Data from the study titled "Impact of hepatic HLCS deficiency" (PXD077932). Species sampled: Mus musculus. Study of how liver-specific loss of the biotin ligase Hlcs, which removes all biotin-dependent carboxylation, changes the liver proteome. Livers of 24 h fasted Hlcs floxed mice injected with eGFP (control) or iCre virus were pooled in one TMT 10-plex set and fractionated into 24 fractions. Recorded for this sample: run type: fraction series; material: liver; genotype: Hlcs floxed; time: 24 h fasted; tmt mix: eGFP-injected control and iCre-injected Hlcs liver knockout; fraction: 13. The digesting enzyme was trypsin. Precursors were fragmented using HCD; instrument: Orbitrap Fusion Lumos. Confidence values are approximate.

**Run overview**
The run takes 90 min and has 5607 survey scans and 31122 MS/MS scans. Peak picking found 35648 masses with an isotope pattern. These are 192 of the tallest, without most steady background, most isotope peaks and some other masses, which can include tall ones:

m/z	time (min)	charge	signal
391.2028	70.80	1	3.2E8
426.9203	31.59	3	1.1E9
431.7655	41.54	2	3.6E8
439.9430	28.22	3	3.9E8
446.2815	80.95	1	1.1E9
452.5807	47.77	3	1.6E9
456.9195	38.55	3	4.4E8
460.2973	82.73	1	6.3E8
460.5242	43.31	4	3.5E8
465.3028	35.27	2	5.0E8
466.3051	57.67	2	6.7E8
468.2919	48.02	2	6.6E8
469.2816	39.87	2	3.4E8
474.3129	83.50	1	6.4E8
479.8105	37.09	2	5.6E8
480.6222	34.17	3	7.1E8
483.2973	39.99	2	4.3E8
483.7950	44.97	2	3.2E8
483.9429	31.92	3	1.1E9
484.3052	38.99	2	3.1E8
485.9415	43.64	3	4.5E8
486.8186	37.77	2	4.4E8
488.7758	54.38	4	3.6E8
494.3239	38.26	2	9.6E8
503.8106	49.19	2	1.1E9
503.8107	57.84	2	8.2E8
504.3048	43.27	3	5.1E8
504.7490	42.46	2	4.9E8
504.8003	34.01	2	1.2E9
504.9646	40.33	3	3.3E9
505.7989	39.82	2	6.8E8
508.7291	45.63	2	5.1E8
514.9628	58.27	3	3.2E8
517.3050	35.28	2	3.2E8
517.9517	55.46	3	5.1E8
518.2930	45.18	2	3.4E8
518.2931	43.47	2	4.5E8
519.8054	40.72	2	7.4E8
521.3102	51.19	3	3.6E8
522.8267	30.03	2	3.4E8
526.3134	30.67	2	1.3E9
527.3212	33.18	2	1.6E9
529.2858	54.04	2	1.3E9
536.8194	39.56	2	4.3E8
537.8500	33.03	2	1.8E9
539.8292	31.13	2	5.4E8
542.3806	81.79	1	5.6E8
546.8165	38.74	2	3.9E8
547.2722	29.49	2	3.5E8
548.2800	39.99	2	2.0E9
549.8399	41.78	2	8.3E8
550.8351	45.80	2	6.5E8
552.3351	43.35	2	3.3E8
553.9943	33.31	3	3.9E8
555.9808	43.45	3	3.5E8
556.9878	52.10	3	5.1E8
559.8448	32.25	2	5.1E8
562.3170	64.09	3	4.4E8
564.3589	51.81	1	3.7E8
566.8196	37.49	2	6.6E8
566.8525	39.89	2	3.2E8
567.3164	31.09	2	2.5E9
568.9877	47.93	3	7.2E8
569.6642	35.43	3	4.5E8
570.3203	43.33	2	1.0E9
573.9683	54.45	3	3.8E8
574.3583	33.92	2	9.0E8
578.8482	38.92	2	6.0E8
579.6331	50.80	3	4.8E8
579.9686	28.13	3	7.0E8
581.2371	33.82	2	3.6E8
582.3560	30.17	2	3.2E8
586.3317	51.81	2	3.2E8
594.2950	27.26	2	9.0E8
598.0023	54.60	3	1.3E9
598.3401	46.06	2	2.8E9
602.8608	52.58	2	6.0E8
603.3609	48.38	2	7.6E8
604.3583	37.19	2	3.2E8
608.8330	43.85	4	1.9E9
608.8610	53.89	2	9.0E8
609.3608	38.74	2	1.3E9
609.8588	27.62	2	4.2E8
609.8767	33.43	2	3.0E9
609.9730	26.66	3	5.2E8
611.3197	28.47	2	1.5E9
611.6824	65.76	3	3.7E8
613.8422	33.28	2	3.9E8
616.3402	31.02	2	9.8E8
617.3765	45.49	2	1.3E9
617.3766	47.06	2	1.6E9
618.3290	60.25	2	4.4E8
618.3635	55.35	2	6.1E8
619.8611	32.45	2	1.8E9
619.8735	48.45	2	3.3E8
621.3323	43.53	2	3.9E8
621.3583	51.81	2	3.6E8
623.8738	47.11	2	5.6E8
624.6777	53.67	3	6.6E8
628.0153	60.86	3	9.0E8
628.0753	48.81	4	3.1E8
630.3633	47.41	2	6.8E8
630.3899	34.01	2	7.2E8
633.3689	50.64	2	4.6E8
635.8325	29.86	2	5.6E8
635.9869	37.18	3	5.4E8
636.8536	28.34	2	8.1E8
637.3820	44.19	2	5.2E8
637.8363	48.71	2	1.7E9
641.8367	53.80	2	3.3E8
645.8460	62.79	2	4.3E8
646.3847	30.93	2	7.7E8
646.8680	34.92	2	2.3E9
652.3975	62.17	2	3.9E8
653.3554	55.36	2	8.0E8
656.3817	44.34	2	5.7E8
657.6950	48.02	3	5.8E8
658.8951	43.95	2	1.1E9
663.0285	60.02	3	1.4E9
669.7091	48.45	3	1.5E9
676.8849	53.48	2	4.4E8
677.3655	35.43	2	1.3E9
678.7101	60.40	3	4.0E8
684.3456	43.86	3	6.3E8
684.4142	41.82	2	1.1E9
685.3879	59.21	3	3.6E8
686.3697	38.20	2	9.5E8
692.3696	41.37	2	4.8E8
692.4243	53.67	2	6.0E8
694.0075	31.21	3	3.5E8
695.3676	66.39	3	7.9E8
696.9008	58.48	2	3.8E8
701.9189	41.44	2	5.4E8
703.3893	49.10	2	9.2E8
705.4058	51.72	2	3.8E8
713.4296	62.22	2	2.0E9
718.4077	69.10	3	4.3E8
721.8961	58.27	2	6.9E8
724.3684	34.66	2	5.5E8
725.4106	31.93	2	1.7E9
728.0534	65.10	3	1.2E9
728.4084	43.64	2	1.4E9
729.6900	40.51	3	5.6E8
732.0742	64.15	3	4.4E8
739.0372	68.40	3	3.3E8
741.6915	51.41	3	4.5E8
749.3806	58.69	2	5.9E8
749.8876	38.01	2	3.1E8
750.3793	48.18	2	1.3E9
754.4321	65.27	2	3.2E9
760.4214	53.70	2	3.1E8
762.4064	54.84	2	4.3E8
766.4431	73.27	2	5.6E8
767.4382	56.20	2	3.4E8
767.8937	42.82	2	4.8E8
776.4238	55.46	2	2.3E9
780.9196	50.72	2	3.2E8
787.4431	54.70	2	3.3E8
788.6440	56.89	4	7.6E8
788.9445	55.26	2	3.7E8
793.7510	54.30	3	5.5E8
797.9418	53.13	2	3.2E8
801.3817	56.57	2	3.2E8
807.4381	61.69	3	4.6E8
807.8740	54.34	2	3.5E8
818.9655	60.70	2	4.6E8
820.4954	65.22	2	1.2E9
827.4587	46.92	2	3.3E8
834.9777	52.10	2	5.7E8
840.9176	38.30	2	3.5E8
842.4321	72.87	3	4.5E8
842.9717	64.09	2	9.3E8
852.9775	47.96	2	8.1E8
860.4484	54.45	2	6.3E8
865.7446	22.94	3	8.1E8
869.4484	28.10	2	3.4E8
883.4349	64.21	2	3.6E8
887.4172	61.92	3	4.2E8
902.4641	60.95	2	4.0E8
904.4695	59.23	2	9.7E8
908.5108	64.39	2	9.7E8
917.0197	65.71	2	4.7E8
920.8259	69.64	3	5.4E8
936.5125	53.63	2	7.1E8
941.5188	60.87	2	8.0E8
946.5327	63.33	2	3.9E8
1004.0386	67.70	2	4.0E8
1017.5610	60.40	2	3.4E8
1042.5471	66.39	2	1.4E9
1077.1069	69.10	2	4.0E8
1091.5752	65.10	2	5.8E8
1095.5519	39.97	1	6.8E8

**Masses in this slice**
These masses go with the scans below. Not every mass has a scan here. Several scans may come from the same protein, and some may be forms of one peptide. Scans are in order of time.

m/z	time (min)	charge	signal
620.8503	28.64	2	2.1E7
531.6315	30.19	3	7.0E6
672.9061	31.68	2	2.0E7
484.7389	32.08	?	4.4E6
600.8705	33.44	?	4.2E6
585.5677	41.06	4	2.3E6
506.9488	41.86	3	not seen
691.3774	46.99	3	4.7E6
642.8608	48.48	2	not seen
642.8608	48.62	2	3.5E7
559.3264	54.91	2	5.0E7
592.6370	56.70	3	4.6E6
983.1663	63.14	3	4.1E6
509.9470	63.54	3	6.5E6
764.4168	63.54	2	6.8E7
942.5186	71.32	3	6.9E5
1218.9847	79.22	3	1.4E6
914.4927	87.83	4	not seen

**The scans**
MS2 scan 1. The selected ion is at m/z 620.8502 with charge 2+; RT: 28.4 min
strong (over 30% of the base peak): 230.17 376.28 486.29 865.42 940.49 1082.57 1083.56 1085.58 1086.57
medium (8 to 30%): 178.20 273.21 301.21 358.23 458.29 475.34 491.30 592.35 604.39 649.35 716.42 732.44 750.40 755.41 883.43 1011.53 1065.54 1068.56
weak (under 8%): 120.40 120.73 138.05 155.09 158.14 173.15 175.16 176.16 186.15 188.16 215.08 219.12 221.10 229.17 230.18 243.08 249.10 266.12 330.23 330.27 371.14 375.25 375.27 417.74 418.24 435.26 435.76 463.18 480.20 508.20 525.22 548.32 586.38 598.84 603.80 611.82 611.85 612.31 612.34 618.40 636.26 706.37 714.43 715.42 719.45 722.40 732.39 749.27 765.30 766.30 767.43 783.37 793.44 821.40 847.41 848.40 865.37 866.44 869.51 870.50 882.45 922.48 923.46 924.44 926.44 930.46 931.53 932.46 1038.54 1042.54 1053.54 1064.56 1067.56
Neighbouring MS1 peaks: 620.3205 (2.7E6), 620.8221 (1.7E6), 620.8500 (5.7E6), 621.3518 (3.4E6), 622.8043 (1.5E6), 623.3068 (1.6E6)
Peak identities:
tag ion: 230.17
a_1: 273.21
b_1: 301.21
a_2: 330.23
b_2: 358.23
y_1: 376.28
a_3: 458.29
b_3: 486.29
y_2: 491.30
y_3: 592.35
parent-H2O²⁺: 611.85
parent-NH3²⁺: 612.34
b_4: 649.35
a_5: 722.40
b_5: 750.40
y_4: 755.41
b_6-H2O: 847.41
b_6-NH3: 848.40
b_6: 865.42
y_5-NH3: 866.44
y_6-H2O: 922.48
y_6-NH3: 923.46
y_6: 940.49
Shortlist:
1. [TMT6plex]-AGQYTDK[TMT6plex] (99%)

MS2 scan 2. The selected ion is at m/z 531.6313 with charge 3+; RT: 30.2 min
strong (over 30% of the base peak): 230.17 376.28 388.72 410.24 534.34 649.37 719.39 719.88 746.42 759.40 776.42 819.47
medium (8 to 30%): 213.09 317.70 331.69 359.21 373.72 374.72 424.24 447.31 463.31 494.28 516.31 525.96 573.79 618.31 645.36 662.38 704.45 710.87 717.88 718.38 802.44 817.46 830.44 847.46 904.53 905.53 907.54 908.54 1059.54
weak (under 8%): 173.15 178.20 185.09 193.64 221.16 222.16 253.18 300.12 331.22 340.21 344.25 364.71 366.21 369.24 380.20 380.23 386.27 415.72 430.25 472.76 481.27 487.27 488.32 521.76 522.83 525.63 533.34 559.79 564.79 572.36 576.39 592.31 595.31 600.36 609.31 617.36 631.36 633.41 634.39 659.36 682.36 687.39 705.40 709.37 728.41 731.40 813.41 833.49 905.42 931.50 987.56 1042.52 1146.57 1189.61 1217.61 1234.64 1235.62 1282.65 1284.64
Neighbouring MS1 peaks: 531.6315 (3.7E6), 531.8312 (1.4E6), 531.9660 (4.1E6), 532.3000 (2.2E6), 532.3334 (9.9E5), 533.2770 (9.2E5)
Peak identities:
int PD-CO: 185.09
b_1²⁺: 193.64
int PD: 213.09
tag ion: 230.17
int PDS: 300.12
b_3²⁺: 331.69
y_5-H2O²⁺: 364.71
y_5²⁺: 373.72
y_1: 376.28
b_4-NH3²⁺: 380.20
b_1: 386.27
b_4²⁺: 388.72
b_5-NH3²⁺: 415.72
b_5²⁺: 424.24
y_2: 447.31
b_6²⁺: 472.76
b_2-NH3: 516.31
b_7-NH3²⁺: 521.76
parent-H2O³⁺: 525.63
parent-NH3³⁺: 525.96
b_2: 533.34
y_3: 534.34
b_8-H2O²⁺: 564.79
b_8²⁺: 573.79
y_9-H2O²⁺: 595.31
b_9²⁺: 609.31
y_4-H2O: 631.36
a_3: 634.39
b_3-NH3: 645.36
y_4: 649.37
b_3: 662.38
y_5-H2O: 728.41
y_5: 746.42
b_4-NH3: 759.40
b_4: 776.42
y_6: 817.46
a_5: 819.47
b_5-NH3: 830.44
b_5: 847.46
y_7: 931.50
b_7-NH3: 1042.52
b_7: 1059.54
b_8: 1146.57
y_9-H2O: 1189.61
b_9: 1217.61
Shortlist:
1. [TMT6plex]-RFENAPDSAK[TMT6plex] (99%)

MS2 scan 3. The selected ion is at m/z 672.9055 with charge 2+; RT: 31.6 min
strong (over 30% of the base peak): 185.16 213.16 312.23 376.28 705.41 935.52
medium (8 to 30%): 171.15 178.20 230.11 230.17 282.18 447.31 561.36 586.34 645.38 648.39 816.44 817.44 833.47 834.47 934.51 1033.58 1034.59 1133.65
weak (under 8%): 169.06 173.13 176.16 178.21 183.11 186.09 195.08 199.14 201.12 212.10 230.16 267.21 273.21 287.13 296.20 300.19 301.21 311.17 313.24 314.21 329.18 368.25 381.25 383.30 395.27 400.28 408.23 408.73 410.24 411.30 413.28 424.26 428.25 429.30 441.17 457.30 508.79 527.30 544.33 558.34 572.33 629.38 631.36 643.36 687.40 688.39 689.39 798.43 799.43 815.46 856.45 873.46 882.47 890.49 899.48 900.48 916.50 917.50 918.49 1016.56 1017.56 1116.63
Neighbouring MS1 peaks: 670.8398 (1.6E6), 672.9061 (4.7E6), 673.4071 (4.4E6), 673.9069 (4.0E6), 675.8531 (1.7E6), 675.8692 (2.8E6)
Peak identities:
int VV-CO: 171.15
int VT-CO: 173.13
int VT-H2O: 183.11
a_2: 185.16
int QG: 186.09
int VV: 199.14
int VT: 201.12
int TQ-H2O: 212.10
b_2: 213.16
int TQ: 230.11
tag ion: 230.17
int VVT-H2O: 282.18
int TQG: 287.13
int VVT: 300.19
int VTQ-H2O: 311.17
b_3: 312.23
int VTQ: 329.18
y_1: 376.28
a_4: 383.30
y_6-H2O²⁺: 408.23
b_4: 411.30
int LVVT: 413.28
int VVTQ: 428.25
y_2-H2O: 429.30
y_2: 447.31
y_3-NH3: 544.33
y_3: 561.36
y_4-NH3: 631.36
y_4: 648.39
y_5-H2O: 687.40
y_5-NH3: 688.39
y_5: 705.41
y_6-H2O: 815.46
y_6-NH3: 816.44
y_6: 833.47
y_7-H2O: 916.50
y_7: 934.51
y_8-NH3: 1016.56
y_8: 1033.58
Shortlist:
1. VLVVTQGSNAK[TMT6plex] (99%)

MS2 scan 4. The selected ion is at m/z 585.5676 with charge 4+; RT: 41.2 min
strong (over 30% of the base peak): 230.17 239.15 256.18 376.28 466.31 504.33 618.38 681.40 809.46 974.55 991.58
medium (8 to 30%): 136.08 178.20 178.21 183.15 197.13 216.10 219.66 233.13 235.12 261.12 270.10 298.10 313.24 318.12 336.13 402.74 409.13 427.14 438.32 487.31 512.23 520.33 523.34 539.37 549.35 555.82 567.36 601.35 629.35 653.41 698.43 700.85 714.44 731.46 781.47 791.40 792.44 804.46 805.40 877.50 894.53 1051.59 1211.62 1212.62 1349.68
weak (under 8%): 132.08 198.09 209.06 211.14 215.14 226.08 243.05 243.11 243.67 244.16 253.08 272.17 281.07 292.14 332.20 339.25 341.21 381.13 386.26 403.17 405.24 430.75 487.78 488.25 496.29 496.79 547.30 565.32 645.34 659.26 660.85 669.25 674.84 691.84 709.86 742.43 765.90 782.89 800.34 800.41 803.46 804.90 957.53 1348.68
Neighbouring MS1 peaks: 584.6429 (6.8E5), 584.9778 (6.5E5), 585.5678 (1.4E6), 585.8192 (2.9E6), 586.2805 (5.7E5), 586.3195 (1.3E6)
Peak identities:
imm Y: 136.08
int PI-CO: 183.15
int IT-H2O: 197.13
int TN-H2O: 198.09
int PI: 211.14
int IT: 215.14
int TN: 216.10
tag ion: 230.17
int PY-CO: 233.13
int HP: 235.12
b_2-NH3: 239.15
int NQ: 243.11
y_2-NH3²⁺: 244.16
b_2: 256.18
int PY: 261.12
int C[Carbamidomethyl]H-CO: 270.10
int C[Carbamidomethyl]H: 298.10
b_6-H2O²⁺: 332.20
b_6²⁺: 341.21
y_1: 376.28
int IEC[Carbamidomethyl]: 403.17
b_7²⁺: 405.24
int EC[Carbamidomethyl]H-H2O: 409.13
int EC[Carbamidomethyl]H: 427.14
a_4: 438.32
b_4: 466.31
y_2-NH3: 487.31
y_6-NH3²⁺: 487.78
int PYLN: 488.25
y_6²⁺: 496.29
y_6²⁺ 13C: 496.79
y_2: 504.33
a_5: 539.37
b_5-H2O: 549.35
b_5: 567.36
y_3-NH3: 601.35
y_3: 618.38
a_6: 653.41
b_11²⁺: 674.84
b_6: 681.40
y_9-NH3²⁺: 700.85
y_4-NH3: 714.44
y_4: 731.46
y_10²⁺: 765.90
a_7: 781.47
b_7-NH3: 792.44
b_13²⁺: 804.90
b_13²⁺ 13C: 805.40
b_7: 809.46
y_5-NH3: 877.50
y_5: 894.53
y_6-NH3: 974.55
y_6: 991.58
b_9: 1051.59
b_10: 1211.62
b_10 13C: 1212.62
b_11: 1348.68
b_11 13C: 1349.68
Shortlist:
1. VRPITNQIEC[Carbamidomethyl]HPYLNQK[TMT6plex] (99%)

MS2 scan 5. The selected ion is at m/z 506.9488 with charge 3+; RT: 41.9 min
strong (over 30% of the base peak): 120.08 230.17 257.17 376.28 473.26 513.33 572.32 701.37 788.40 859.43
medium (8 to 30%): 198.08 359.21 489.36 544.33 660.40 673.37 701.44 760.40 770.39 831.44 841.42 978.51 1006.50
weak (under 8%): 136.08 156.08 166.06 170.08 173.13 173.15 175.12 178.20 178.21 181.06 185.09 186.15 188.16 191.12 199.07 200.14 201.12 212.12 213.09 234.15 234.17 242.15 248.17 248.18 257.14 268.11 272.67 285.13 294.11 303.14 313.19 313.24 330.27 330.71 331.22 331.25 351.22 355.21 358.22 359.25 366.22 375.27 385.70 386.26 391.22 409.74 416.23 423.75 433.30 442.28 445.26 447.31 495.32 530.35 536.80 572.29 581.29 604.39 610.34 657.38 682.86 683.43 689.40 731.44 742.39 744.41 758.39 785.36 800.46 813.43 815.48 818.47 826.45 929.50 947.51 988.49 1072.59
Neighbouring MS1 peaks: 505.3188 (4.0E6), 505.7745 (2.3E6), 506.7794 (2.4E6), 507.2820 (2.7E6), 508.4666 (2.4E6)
Peak identities:
imm F: 120.08
tag ion: 230.17
int FH-CO: 257.14
y_2²⁺: 257.17
int FH: 285.13
y_3²⁺: 330.71
a_1: 331.22
b_1: 359.21
y_1-NH3: 359.25
y_4²⁺: 366.22
y_1: 376.28
y_5²⁺: 409.74
b_2: 416.23
a_3: 445.26
b_3: 473.26
y_2-H2O: 495.32
y_2: 513.33
a_4: 544.33
b_4: 572.32
y_3: 660.40
a_5: 673.37
b_5: 701.37
y_4: 731.44
a_6: 760.40
b_6-H2O: 770.39
b_6: 788.40
y_5-H2O: 800.46
y_5: 818.47
a_7: 831.44
b_7-H2O: 841.42
b_7: 859.43
y_6-H2O: 929.50
y_6: 947.51
a_8: 978.51
b_8-H2O: 988.49
b_8: 1006.50
Shortlist:
1. [TMT6plex]-EGGVESAFHK[TMT6plex] (99%)

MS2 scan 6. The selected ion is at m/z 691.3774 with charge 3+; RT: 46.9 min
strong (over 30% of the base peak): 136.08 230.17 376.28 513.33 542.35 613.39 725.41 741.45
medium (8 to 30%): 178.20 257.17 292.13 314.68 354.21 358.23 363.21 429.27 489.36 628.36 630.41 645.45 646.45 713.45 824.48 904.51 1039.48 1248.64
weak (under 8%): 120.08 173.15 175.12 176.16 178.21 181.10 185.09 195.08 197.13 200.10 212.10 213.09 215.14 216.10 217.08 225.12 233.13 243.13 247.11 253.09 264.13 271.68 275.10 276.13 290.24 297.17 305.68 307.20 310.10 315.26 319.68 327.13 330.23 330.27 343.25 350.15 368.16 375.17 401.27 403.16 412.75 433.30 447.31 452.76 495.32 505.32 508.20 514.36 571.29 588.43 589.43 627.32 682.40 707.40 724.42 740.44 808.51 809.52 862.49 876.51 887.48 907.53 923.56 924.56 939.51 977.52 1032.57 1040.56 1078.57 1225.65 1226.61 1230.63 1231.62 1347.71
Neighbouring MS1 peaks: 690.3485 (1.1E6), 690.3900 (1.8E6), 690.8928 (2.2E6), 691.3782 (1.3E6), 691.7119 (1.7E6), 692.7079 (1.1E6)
Peak identities:
imm Y: 136.08
int PD-CO: 185.09
int VP: 197.13
int AQ: 200.10
int PD: 213.09
int TD: 217.08
tag ion: 230.17
int DH: 253.09
y_2²⁺: 257.17
int QY-CO: 264.13
int QY: 292.13
y_3-H2O²⁺: 305.68
y_3²⁺: 314.68
a_1: 330.23
int PDH: 350.15
y_4-H2O²⁺: 354.21
b_1: 358.23
y_4²⁺: 363.21
y_1: 376.28
a_2: 401.27
y_5²⁺: 412.75
b_2: 429.27
y_2-H2O: 495.32
int YQTD: 508.20
y_2: 513.33
a_3: 514.36
b_3: 542.35
b_4: 613.39
y_3: 628.36
y_4-H2O: 707.40
a_5: 713.45
b_5-NH3: 724.42
y_4: 725.41
b_5: 741.45
y_5: 824.48
a_6: 876.51
b_6-NH3: 887.48
b_6: 904.51
y_6: 939.51
b_7: 1032.57
y_7: 1040.56
b_9-H2O: 1230.63
b_9-NH3: 1231.62
b_9: 1248.64
b_10: 1347.71
Shortlist:
1. [TMT6plex]-QALAQYQTDVPDHK[TMT6plex] (99%)

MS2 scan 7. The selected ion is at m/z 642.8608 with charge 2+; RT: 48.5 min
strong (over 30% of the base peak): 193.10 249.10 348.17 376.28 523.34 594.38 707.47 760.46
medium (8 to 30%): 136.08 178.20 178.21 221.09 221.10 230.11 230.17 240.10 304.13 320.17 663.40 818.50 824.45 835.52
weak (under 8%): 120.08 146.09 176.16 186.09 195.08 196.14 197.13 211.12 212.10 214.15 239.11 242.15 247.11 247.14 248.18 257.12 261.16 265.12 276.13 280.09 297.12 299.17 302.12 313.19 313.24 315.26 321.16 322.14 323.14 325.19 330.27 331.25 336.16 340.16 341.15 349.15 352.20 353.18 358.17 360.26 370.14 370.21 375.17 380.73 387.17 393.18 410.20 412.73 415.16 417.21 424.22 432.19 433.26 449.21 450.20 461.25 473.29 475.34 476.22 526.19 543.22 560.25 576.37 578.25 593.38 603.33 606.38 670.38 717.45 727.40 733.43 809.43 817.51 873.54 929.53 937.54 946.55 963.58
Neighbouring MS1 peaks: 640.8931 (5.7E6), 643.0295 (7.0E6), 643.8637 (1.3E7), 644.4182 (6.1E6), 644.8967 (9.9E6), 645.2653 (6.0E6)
Peak identities:
imm F: 120.08
imm Y: 136.08
a_2: 193.10
int TQ-H2O: 212.10
int QL-CO: 214.15
b_2: 221.09
int TQ: 230.11
tag ion: 230.17
int QL: 242.15
int YT-H2O: 247.11
int QQ: 257.12
int YT: 265.12
b_3-H2O: 304.13
int QLA: 313.19
b_3: 322.14
int TQQ-H2O: 340.16
int TQQ: 358.17
int QQL: 370.21
int YTQ-H2O: 375.17
y_1: 376.28
int YTQ: 393.18
b_4-H2O: 432.19
b_4: 450.20
y_2: 523.34
b_5-H2O: 560.25
y_3-H2O: 576.37
b_5: 578.25
y_3: 594.38
y_4: 707.47
y_5-NH3: 818.50
y_5: 835.52
y_6-NH3: 946.55
y_6: 963.58
Shortlist:
1. GYTQQLAFK[TMT6plex] (99%)

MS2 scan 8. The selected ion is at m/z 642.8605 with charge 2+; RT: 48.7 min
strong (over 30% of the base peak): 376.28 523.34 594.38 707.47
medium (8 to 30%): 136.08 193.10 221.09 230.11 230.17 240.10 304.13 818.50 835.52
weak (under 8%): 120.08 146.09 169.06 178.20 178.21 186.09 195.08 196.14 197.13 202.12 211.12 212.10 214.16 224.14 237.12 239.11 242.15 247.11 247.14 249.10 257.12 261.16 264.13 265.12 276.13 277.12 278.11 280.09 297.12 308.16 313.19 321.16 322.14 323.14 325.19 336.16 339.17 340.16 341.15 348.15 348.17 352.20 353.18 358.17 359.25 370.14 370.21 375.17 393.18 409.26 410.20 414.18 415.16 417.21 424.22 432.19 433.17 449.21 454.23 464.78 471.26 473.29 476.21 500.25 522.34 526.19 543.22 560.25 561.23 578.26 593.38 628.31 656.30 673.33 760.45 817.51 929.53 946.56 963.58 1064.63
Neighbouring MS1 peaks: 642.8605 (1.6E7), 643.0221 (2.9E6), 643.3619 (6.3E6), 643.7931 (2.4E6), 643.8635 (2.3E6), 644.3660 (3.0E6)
The same precursor as scan 7 and at about the same time. Recurring here: scan 7's b_3, b_5, y_1, y_2, y_3, y_4, y_5 and y_6.
Peak identities:
imm F: 120.08
imm Y: 136.08
a_2: 193.10
int TQ-CO: 202.12
int TQ-H2O: 212.10
int QL-CO: 214.16
b_2: 221.09
int TQ: 230.11
tag ion: 230.17
int YT-CO: 237.12
int QL: 242.15
int YT-H2O: 247.11
int QQ: 257.12
int YT: 265.12
b_3-H2O: 304.13
int QLA: 313.19
b_3: 322.14
int TQQ-H2O: 340.16
int TQQ: 358.17
y_1-NH3: 359.25
int QQL: 370.21
int YTQ-H2O: 375.17
y_1: 376.28
int YTQ: 393.18
b_4-H2O: 432.19
b_4-NH3: 433.17
int TQQL: 471.26
y_2: 523.34
b_5-H2O: 560.25
b_5-NH3: 561.23
b_5: 578.26
y_3: 594.38
b_6-H2O: 673.33
y_4: 707.47
y_5-NH3: 818.50
y_5: 835.52
y_6-NH3: 946.56
y_6: 963.58
y_7: 1064.63
Shortlist:
1. GYTQQLAFK[TMT6plex] (99%)

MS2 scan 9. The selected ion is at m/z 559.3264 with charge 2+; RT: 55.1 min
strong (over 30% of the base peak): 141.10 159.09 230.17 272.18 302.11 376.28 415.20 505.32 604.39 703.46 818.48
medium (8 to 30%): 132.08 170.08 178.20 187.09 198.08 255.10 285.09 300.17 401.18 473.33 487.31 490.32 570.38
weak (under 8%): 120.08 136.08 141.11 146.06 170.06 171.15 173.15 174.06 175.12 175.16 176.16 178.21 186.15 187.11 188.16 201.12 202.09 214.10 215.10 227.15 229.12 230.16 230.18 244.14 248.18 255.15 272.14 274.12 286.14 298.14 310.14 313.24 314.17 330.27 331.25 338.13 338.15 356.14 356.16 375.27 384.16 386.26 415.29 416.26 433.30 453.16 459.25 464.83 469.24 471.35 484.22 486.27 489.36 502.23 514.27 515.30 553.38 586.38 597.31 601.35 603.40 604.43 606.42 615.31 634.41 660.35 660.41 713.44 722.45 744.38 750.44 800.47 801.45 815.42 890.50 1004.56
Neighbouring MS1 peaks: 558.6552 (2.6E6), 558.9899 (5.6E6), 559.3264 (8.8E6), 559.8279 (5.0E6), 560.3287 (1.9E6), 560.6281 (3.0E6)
Peak identities:
imm W: 159.09
int DV-CO: 187.11
int VE-CO: 201.12
int DV: 215.10
int VE: 229.12
tag ion: 230.17
a_2: 272.18
int WD-CO: 274.12
b_2: 300.17
int WD: 302.11
int DVV: 314.17
y_1: 376.28
int WDV: 401.18
b_3: 415.20
a_4: 486.27
y_2-H2O: 487.31
y_2: 505.32
b_4: 514.27
y_3-H2O: 586.38
y_3: 604.39
y_4: 703.46
y_5-H2O: 800.47
y_5-NH3: 801.45
y_5: 818.48
y_6: 1004.56
Shortlist:
1. IWDVVEK[TMT6plex] (99%)

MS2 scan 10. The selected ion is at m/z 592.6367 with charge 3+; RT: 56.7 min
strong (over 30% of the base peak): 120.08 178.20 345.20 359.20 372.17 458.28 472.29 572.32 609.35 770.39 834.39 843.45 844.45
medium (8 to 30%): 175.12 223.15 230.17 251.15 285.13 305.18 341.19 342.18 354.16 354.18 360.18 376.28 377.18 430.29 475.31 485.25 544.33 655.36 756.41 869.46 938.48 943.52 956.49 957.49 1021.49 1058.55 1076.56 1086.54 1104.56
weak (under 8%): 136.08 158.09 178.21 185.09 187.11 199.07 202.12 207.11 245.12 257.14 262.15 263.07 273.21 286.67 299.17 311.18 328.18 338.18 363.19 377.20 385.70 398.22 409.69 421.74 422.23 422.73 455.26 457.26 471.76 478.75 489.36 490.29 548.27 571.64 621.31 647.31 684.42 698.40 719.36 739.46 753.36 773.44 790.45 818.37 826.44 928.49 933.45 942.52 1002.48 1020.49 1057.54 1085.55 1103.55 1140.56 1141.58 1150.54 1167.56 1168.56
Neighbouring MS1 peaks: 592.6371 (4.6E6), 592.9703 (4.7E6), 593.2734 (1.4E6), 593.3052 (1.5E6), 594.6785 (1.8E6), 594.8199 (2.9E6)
Peak identities:
imm F: 120.08
y_1-NH3: 158.09
y_1: 175.12
int PS: 185.09
int VS: 187.11
int HL-CO: 223.15
tag ion: 230.17
y_2-NH3: 245.12
int HL: 251.15
int FH-CO: 257.14
y_2: 262.15
int M[Oxidation]D: 263.07
int FH: 285.13
y_5²⁺: 305.18
y_3-H2O: 341.19
y_3-NH3: 342.18
b_1: 345.20
int SFH-H2O: 354.16
y_3: 359.20
int SFH: 372.17
int FHL: 398.22
y_7²⁺: 422.23
a_2: 430.29
y_4-NH3: 455.26
b_2: 458.28
y_8²⁺: 471.76
y_4: 472.29
int SFHL: 485.25
a_3: 544.33
b_3: 572.32
y_5: 609.35
b_4-CH4SO: 655.36
b_4: 719.36
y_6: 756.41
b_5-CH4SO: 770.39
b_5: 834.39
y_7: 843.45
b_6-CH4SO: 869.46
b_6: 933.45
y_8: 942.52
b_7-CH4SO: 956.49
b_7-CH4SO 13C: 957.49
b_7-H2O: 1002.48
b_7: 1020.49
y_9: 1057.54
b_8-CH4SO: 1103.55
b_8-CH4SO 13C: 1104.56
b_8: 1167.56
Shortlist:
1. [TMT6plex]-DLNM[Oxidation]DVSFHLPSR (99%)

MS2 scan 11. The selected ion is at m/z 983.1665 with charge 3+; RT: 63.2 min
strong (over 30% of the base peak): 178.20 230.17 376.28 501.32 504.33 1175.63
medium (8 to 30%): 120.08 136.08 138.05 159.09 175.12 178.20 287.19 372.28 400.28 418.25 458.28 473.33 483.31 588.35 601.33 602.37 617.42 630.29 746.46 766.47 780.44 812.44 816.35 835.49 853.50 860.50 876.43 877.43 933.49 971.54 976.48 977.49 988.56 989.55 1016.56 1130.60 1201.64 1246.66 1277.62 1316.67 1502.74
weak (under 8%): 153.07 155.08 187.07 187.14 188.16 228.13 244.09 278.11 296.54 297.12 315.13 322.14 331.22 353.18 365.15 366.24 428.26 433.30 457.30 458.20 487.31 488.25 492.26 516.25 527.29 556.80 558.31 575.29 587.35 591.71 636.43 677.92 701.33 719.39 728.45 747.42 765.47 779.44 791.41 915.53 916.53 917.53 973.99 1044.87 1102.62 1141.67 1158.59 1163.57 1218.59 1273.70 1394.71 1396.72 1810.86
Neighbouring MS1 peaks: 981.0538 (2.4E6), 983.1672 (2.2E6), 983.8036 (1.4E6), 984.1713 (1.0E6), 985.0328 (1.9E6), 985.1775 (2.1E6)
Peak identities:
imm Y: 136.08
imm W: 159.09
int AD: 187.07
tag ion: 230.17
int EN: 244.09
int YN: 278.11
b_1: 287.19
int GEQ-H2O: 297.12
int GEQ: 315.13
int ASY: 322.14
int PPAS: 353.18
int SYN: 365.15
a_2: 372.28
y_1: 376.28
b_2: 400.28
int AAWE: 458.20
a_3: 473.33
b_3-H2O: 483.31
y_2-NH3: 487.31
b_3: 501.32
y_2: 504.33
int PPASY: 516.25
y_3: 617.42
int PPASYN: 630.29
y_4-H2O: 728.45
y_4: 746.46
b_6: 766.47
b_7-H2O: 835.49
b_7: 853.50
y_5: 860.50
y_6-H2O: 971.54
parent-NH3³⁺: 977.49
a_8: 988.56
y_6: 989.55
b_8: 1016.56
b_9: 1130.60
y_7-NH3: 1158.59
y_7: 1175.63
b_10: 1201.64
y_8: 1246.66
b_11: 1316.67
b_13: 1502.74
Shortlist:
1. [TMT6plex]-GLTPPASYNADGEQAAWENELQK[TMT6plex] (99%)

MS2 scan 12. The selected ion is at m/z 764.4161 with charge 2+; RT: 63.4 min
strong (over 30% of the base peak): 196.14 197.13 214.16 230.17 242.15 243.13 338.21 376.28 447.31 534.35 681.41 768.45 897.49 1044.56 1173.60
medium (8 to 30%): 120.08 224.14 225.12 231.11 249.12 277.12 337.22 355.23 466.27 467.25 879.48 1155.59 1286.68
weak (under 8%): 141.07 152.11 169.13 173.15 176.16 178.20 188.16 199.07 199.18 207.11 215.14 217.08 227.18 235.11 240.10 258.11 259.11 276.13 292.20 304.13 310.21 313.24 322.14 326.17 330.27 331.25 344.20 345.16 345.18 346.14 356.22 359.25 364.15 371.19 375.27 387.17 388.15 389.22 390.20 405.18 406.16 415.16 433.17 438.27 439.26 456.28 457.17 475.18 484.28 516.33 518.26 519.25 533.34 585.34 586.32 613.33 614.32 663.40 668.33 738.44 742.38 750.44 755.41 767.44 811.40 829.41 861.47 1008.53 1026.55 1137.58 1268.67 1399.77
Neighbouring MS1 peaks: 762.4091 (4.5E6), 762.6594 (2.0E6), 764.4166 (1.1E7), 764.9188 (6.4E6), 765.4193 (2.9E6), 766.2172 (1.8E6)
Peak identities:
imm F: 120.08
int ES-H2O: 199.07
int LL-CO: 199.18
int SF-CO: 207.11
a_2: 214.16
int LE-CO: 215.14
int ES: 217.08
b_2-H2O: 224.14
b_2-NH3: 225.12
int LL: 227.18
tag ion: 230.17
int SF: 235.11
b_2: 242.15
int LE: 243.13
int EF-CO: 249.12
int EF-H2O: 259.11
int EF: 277.12
int SFS-H2O: 304.13
int SFS: 322.14
b_3-H2O: 337.22
b_3-NH3: 338.21
int FES-H2O: 346.14
b_3: 355.23
int LLE: 356.22
y_1-NH3: 359.25
int FES: 364.15
y_1: 376.28
int EFE-H2O: 388.15
int LEF: 390.20
int EFE: 406.16
y_2: 447.31
a_4: 456.28
b_4-H2O: 466.27
b_4-NH3: 467.25
b_4: 484.28
y_3-H2O: 516.33
int LEFE: 519.25
y_3: 534.35
b_5-H2O: 613.33
b_5-NH3: 614.32
y_4-H2O: 663.40
y_4: 681.41
b_6-H2O: 742.38
y_5-H2O: 750.44
parent-H2O²⁺: 755.41
y_5: 768.45
b_7-H2O: 829.41
y_6-H2O: 879.48
y_6: 897.49
y_7-H2O: 1026.55
y_7: 1044.56
y_8-H2O: 1155.59
y_8: 1173.60
y_9-H2O: 1268.67
y_9: 1286.68
y_10: 1399.77
Shortlist:
1. QLLEFESFSAK[TMT6plex] (99%)

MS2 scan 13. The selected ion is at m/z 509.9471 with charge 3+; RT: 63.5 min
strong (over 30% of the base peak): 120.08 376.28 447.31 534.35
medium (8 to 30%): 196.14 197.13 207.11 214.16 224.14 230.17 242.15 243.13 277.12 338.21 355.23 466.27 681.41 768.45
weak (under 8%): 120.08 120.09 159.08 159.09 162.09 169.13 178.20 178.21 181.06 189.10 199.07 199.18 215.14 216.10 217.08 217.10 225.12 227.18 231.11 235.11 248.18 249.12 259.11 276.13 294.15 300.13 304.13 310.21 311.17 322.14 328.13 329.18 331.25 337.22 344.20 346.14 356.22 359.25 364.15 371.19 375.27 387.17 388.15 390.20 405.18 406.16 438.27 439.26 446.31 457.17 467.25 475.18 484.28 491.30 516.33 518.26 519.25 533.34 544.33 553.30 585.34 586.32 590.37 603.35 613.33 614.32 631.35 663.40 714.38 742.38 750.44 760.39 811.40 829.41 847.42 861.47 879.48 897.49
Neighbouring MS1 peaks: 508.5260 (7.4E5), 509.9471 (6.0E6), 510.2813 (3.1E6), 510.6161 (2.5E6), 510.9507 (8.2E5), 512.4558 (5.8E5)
Same neutral mass as scan 12, in a different charge state and at about the same time. Recurring here: that scan's b_3, b_4, y_1, y_2, y_3, y_4, y_5 and y_6.
Peak identities:
imm F: 120.08
int SA: 159.08
int ES-H2O: 199.07
int LL-CO: 199.18
int SF-CO: 207.11
a_2: 214.16
int LE-CO: 215.14
int ES: 217.08
int SF-H2O: 217.10
b_2-H2O: 224.14
b_2-NH3: 225.12
int LL: 227.18
tag ion: 230.17
int SF: 235.11
b_2: 242.15
int LE: 243.13
int EF-CO: 249.12
int EF-H2O: 259.11
int EF: 277.12
int SFS-H2O: 304.13
int SFS: 322.14
b_3-H2O: 337.22
b_3-NH3: 338.21
int FES-H2O: 346.14
b_3: 355.23
int LLE: 356.22
y_1-NH3: 359.25
int FES: 364.15
y_1: 376.28
int EFE-H2O: 388.15
int LEF: 390.20
int EFE: 406.16
y_2: 447.31
b_4-H2O: 466.27
b_4-NH3: 467.25
b_4: 484.28
y_3-H2O: 516.33
int LEFE: 519.25
y_3: 534.35
a_5: 603.35
b_5-H2O: 613.33
b_5-NH3: 614.32
b_5: 631.35
y_4-H2O: 663.40
y_4: 681.41
b_6-H2O: 742.38
y_5-H2O: 750.44
b_6: 760.39
y_5: 768.45
b_7-H2O: 829.41
b_7: 847.42
y_6-H2O: 879.48
y_6: 897.49
Shortlist:
1. QLLEFESFSAK[TMT6plex] (99%)

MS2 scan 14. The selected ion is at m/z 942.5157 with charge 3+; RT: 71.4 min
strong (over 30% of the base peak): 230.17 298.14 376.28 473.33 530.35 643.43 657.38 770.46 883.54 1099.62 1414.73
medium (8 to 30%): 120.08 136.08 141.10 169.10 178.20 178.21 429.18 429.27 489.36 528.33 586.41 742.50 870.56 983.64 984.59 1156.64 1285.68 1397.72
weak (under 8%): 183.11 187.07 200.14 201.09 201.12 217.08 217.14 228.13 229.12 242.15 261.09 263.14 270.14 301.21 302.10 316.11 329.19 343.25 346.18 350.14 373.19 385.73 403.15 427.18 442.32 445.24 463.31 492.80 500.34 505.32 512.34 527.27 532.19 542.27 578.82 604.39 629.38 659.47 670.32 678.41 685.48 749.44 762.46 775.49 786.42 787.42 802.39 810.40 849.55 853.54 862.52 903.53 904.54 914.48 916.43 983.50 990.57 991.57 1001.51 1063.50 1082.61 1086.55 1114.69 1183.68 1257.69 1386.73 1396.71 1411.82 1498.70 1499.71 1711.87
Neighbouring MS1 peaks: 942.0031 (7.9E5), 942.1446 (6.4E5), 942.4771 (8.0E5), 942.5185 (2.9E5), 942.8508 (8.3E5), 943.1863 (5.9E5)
Peak identities:
int PA-CO: 141.10
int PA: 169.10
int GE: 187.07
int QV-CO: 200.14
int AE: 201.09
int VE-CO: 201.12
int TD: 217.08
int QV: 228.13
int VE: 229.12
tag ion: 230.17
int IQ: 242.15
int EM: 261.09
int EPA: 298.14
b_1: 301.21
int DGE: 302.10
int GEE: 316.11
int MIQ: 373.19
y_1: 376.28
int TDGE: 403.15
int EEPA: 427.18
int PAEM: 429.18
b_2: 429.27
y_2: 473.33
a_3: 500.34
y_3-H2O: 512.34
b_3: 528.33
y_3: 530.35
int PAEMI: 542.27
a_4: 629.38
y_4: 643.43
b_4: 657.38
int PAEMIQ: 670.32
y_5: 742.50
b_5: 770.46
y_6-NH3: 853.54
y_6: 870.56
b_6: 883.54
y_7: 983.64
b_7: 984.59
b_8: 1099.62
y_8: 1114.69
b_9: 1156.64
a_10: 1257.69
b_10: 1285.68
a_11: 1386.73
b_11-H2O: 1396.71
b_11-H2O 13C: 1397.72
y_11: 1411.82
b_11: 1414.73
b_14: 1711.87
Shortlist:
1. [TMT6plex]-AQVEIITDGEEPAEMIQVLGPK[TMT6plex] (99%)

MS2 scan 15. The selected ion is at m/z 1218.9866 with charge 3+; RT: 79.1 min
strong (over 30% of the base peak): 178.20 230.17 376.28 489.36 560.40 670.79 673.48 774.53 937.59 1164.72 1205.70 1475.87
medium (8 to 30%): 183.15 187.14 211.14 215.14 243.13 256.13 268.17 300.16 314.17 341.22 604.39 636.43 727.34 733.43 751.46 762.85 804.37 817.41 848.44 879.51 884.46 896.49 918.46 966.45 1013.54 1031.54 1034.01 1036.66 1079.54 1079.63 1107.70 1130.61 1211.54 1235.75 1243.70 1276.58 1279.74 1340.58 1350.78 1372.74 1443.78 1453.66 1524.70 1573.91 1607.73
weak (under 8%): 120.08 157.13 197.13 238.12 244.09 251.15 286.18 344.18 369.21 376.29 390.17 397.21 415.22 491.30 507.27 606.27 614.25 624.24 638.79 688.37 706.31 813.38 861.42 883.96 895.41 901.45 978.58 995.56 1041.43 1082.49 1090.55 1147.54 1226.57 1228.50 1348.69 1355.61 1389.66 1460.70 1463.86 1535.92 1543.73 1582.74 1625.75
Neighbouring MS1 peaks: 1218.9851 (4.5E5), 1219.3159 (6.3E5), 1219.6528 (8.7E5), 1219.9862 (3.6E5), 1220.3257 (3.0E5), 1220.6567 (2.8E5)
Peak identities:
imm F: 120.08
tag ion: 230.17
int LEA: 314.17
int ETI: 344.18
y_1: 376.28
y_2: 489.36
y_3: 636.43
b_4: 688.37
y_4: 751.46
b_5: 817.41
b_13²⁺: 848.44
y_5: 879.51
b_14²⁺: 883.96
b_14²⁺ 13C: 884.46
b_6: 918.46
y_6: 978.58
b_7-H2O: 1013.54
b_7: 1031.54
b_17²⁺: 1034.01
y_7: 1079.63
b_18²⁺: 1090.55
b_8: 1130.61
b_9: 1243.70
y_9: 1279.74
b_10: 1372.74
b_11: 1443.78
y_11: 1475.87
Shortlist:
1. [TMT6plex]-LESEETIVLEAHDAQGDIPVTVTVQDFLK[TMT6plex] (99%)

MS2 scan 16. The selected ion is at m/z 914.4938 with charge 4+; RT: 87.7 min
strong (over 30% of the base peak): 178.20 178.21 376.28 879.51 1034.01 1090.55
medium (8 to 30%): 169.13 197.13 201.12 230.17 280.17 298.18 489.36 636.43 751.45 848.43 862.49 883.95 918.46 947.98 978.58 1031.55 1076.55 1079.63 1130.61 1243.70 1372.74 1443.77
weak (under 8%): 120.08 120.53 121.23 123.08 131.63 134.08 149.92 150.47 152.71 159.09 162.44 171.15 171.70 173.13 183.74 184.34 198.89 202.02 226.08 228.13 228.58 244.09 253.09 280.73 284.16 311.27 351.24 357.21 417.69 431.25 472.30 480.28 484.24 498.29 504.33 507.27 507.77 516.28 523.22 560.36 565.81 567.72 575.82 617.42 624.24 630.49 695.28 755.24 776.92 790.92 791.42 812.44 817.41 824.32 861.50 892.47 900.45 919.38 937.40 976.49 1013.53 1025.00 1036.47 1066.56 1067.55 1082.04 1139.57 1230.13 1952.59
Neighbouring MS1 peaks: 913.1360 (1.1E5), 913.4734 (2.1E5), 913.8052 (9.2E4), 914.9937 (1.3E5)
Same neutral mass as scan 15, in a different charge state, but 9 min later. The peaks in common include scan 15's b_18²⁺, y_1, y_2, y_3, y_4, y_5, y_6 and y_7.
Peak identities:
imm F: 120.08
int PV-CO: 169.13
int VT-CO: 173.13
int PV: 197.13
int VT: 201.12
int VQ: 228.13
tag ion: 230.17
int QD: 244.09
int HD: 253.09
int PVT-H2O: 280.17
int PVT: 298.18
y_1: 376.28
y_5-H2O²⁺: 431.25
b_2: 472.30
y_2: 489.36
int PVTVT: 498.29
y_3: 636.43
y_4: 751.45
b_12²⁺: 790.92
b_12²⁺ 13C: 791.42
b_5: 817.41
b_13²⁺: 848.43
y_5-H2O: 861.50
y_5-NH3: 862.49
y_5: 879.51
b_14²⁺: 883.95
b_6-H2O: 900.45
b_6: 918.46
b_15²⁺: 947.98
b_16²⁺: 976.49
y_6: 978.58
b_7-H2O: 1013.53
b_17-H2O²⁺: 1025.00
b_7: 1031.55
b_17²⁺: 1034.01
y_7: 1079.63
b_18-NH3²⁺: 1082.04
b_18²⁺: 1090.55
b_8: 1130.61
b_21-H2O²⁺: 1230.13
b_9: 1243.70
b_10: 1372.74
b_11: 1443.77
Shortlist:
1. [TMT6plex]-LESEETIVLEAHDAQGDIPVTVTVQDFLK[TMT6plex] (99%)

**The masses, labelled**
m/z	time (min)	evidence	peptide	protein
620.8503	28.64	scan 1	[TMT6plex]-AGQYTDK[TMT6plex]	C3
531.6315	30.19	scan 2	[TMT6plex]-RFENAPDSAK[TMT6plex]	Erc1
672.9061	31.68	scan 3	VLVVTQGSNAK[TMT6plex]	C3
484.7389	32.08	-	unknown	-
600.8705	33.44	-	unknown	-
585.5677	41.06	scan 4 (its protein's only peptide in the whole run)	VRPITNQIEC[Carbamidomethyl]HPYLNQK[TMT6plex]	Akr1e2 (rests on one peptide)
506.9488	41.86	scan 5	[TMT6plex]-EGGVESAFHK[TMT6plex]	Capg
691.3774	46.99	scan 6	[TMT6plex]-QALAQYQTDVPDHK[TMT6plex]	C3
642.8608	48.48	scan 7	GYTQQLAFK[TMT6plex]	C3
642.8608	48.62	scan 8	GYTQQLAFK[TMT6plex]	C3
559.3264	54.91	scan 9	IWDVVEK[TMT6plex]	C3
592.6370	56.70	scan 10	[TMT6plex]-DLNM[Oxidation]DVSFHLPSR	C3
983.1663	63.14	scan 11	[TMT6plex]-GLTPPASYNADGEQAAWENELQK[TMT6plex]	a variant or close relative of Erc1
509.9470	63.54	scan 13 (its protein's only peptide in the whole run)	QLLEFESFSAK[TMT6plex]	Decr2 (rests on one peptide)
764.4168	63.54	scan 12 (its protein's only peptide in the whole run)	QLLEFESFSAK[TMT6plex]	Decr2 (rests on one peptide)
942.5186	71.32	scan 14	[TMT6plex]-AQVEIITDGEEPAEMIQVLGPK[TMT6plex]	Capg
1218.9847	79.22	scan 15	[TMT6plex]-LESEETIVLEAHDAQGDIPVTVTVQDFLK[TMT6plex]	C3
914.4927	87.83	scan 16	[TMT6plex]-LESEETIVLEAHDAQGDIPVTVTVQDFLK[TMT6plex]	C3

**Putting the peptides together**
- Scans 1, 3, 6, 7, 8, 9, 10, 15 and 16: 7 peptides of Complement C3 (C3, P01027). These scans cover residues 38-66, 388-398, 615-621, 682-688, 1052-1060 and 1277-1303 of its 1663 residues.
- Scans 2 and 11: 2 peptides of ELKS/Rab6-interacting/CAST family member 1 (Erc1, Q99MI1) or of its close relatives.
- Scans 5 and 14: 2 peptides of Macrophage-capping protein (Capg, P24452). These scans cover residues 119-128 and 208-229 of its 352 residues.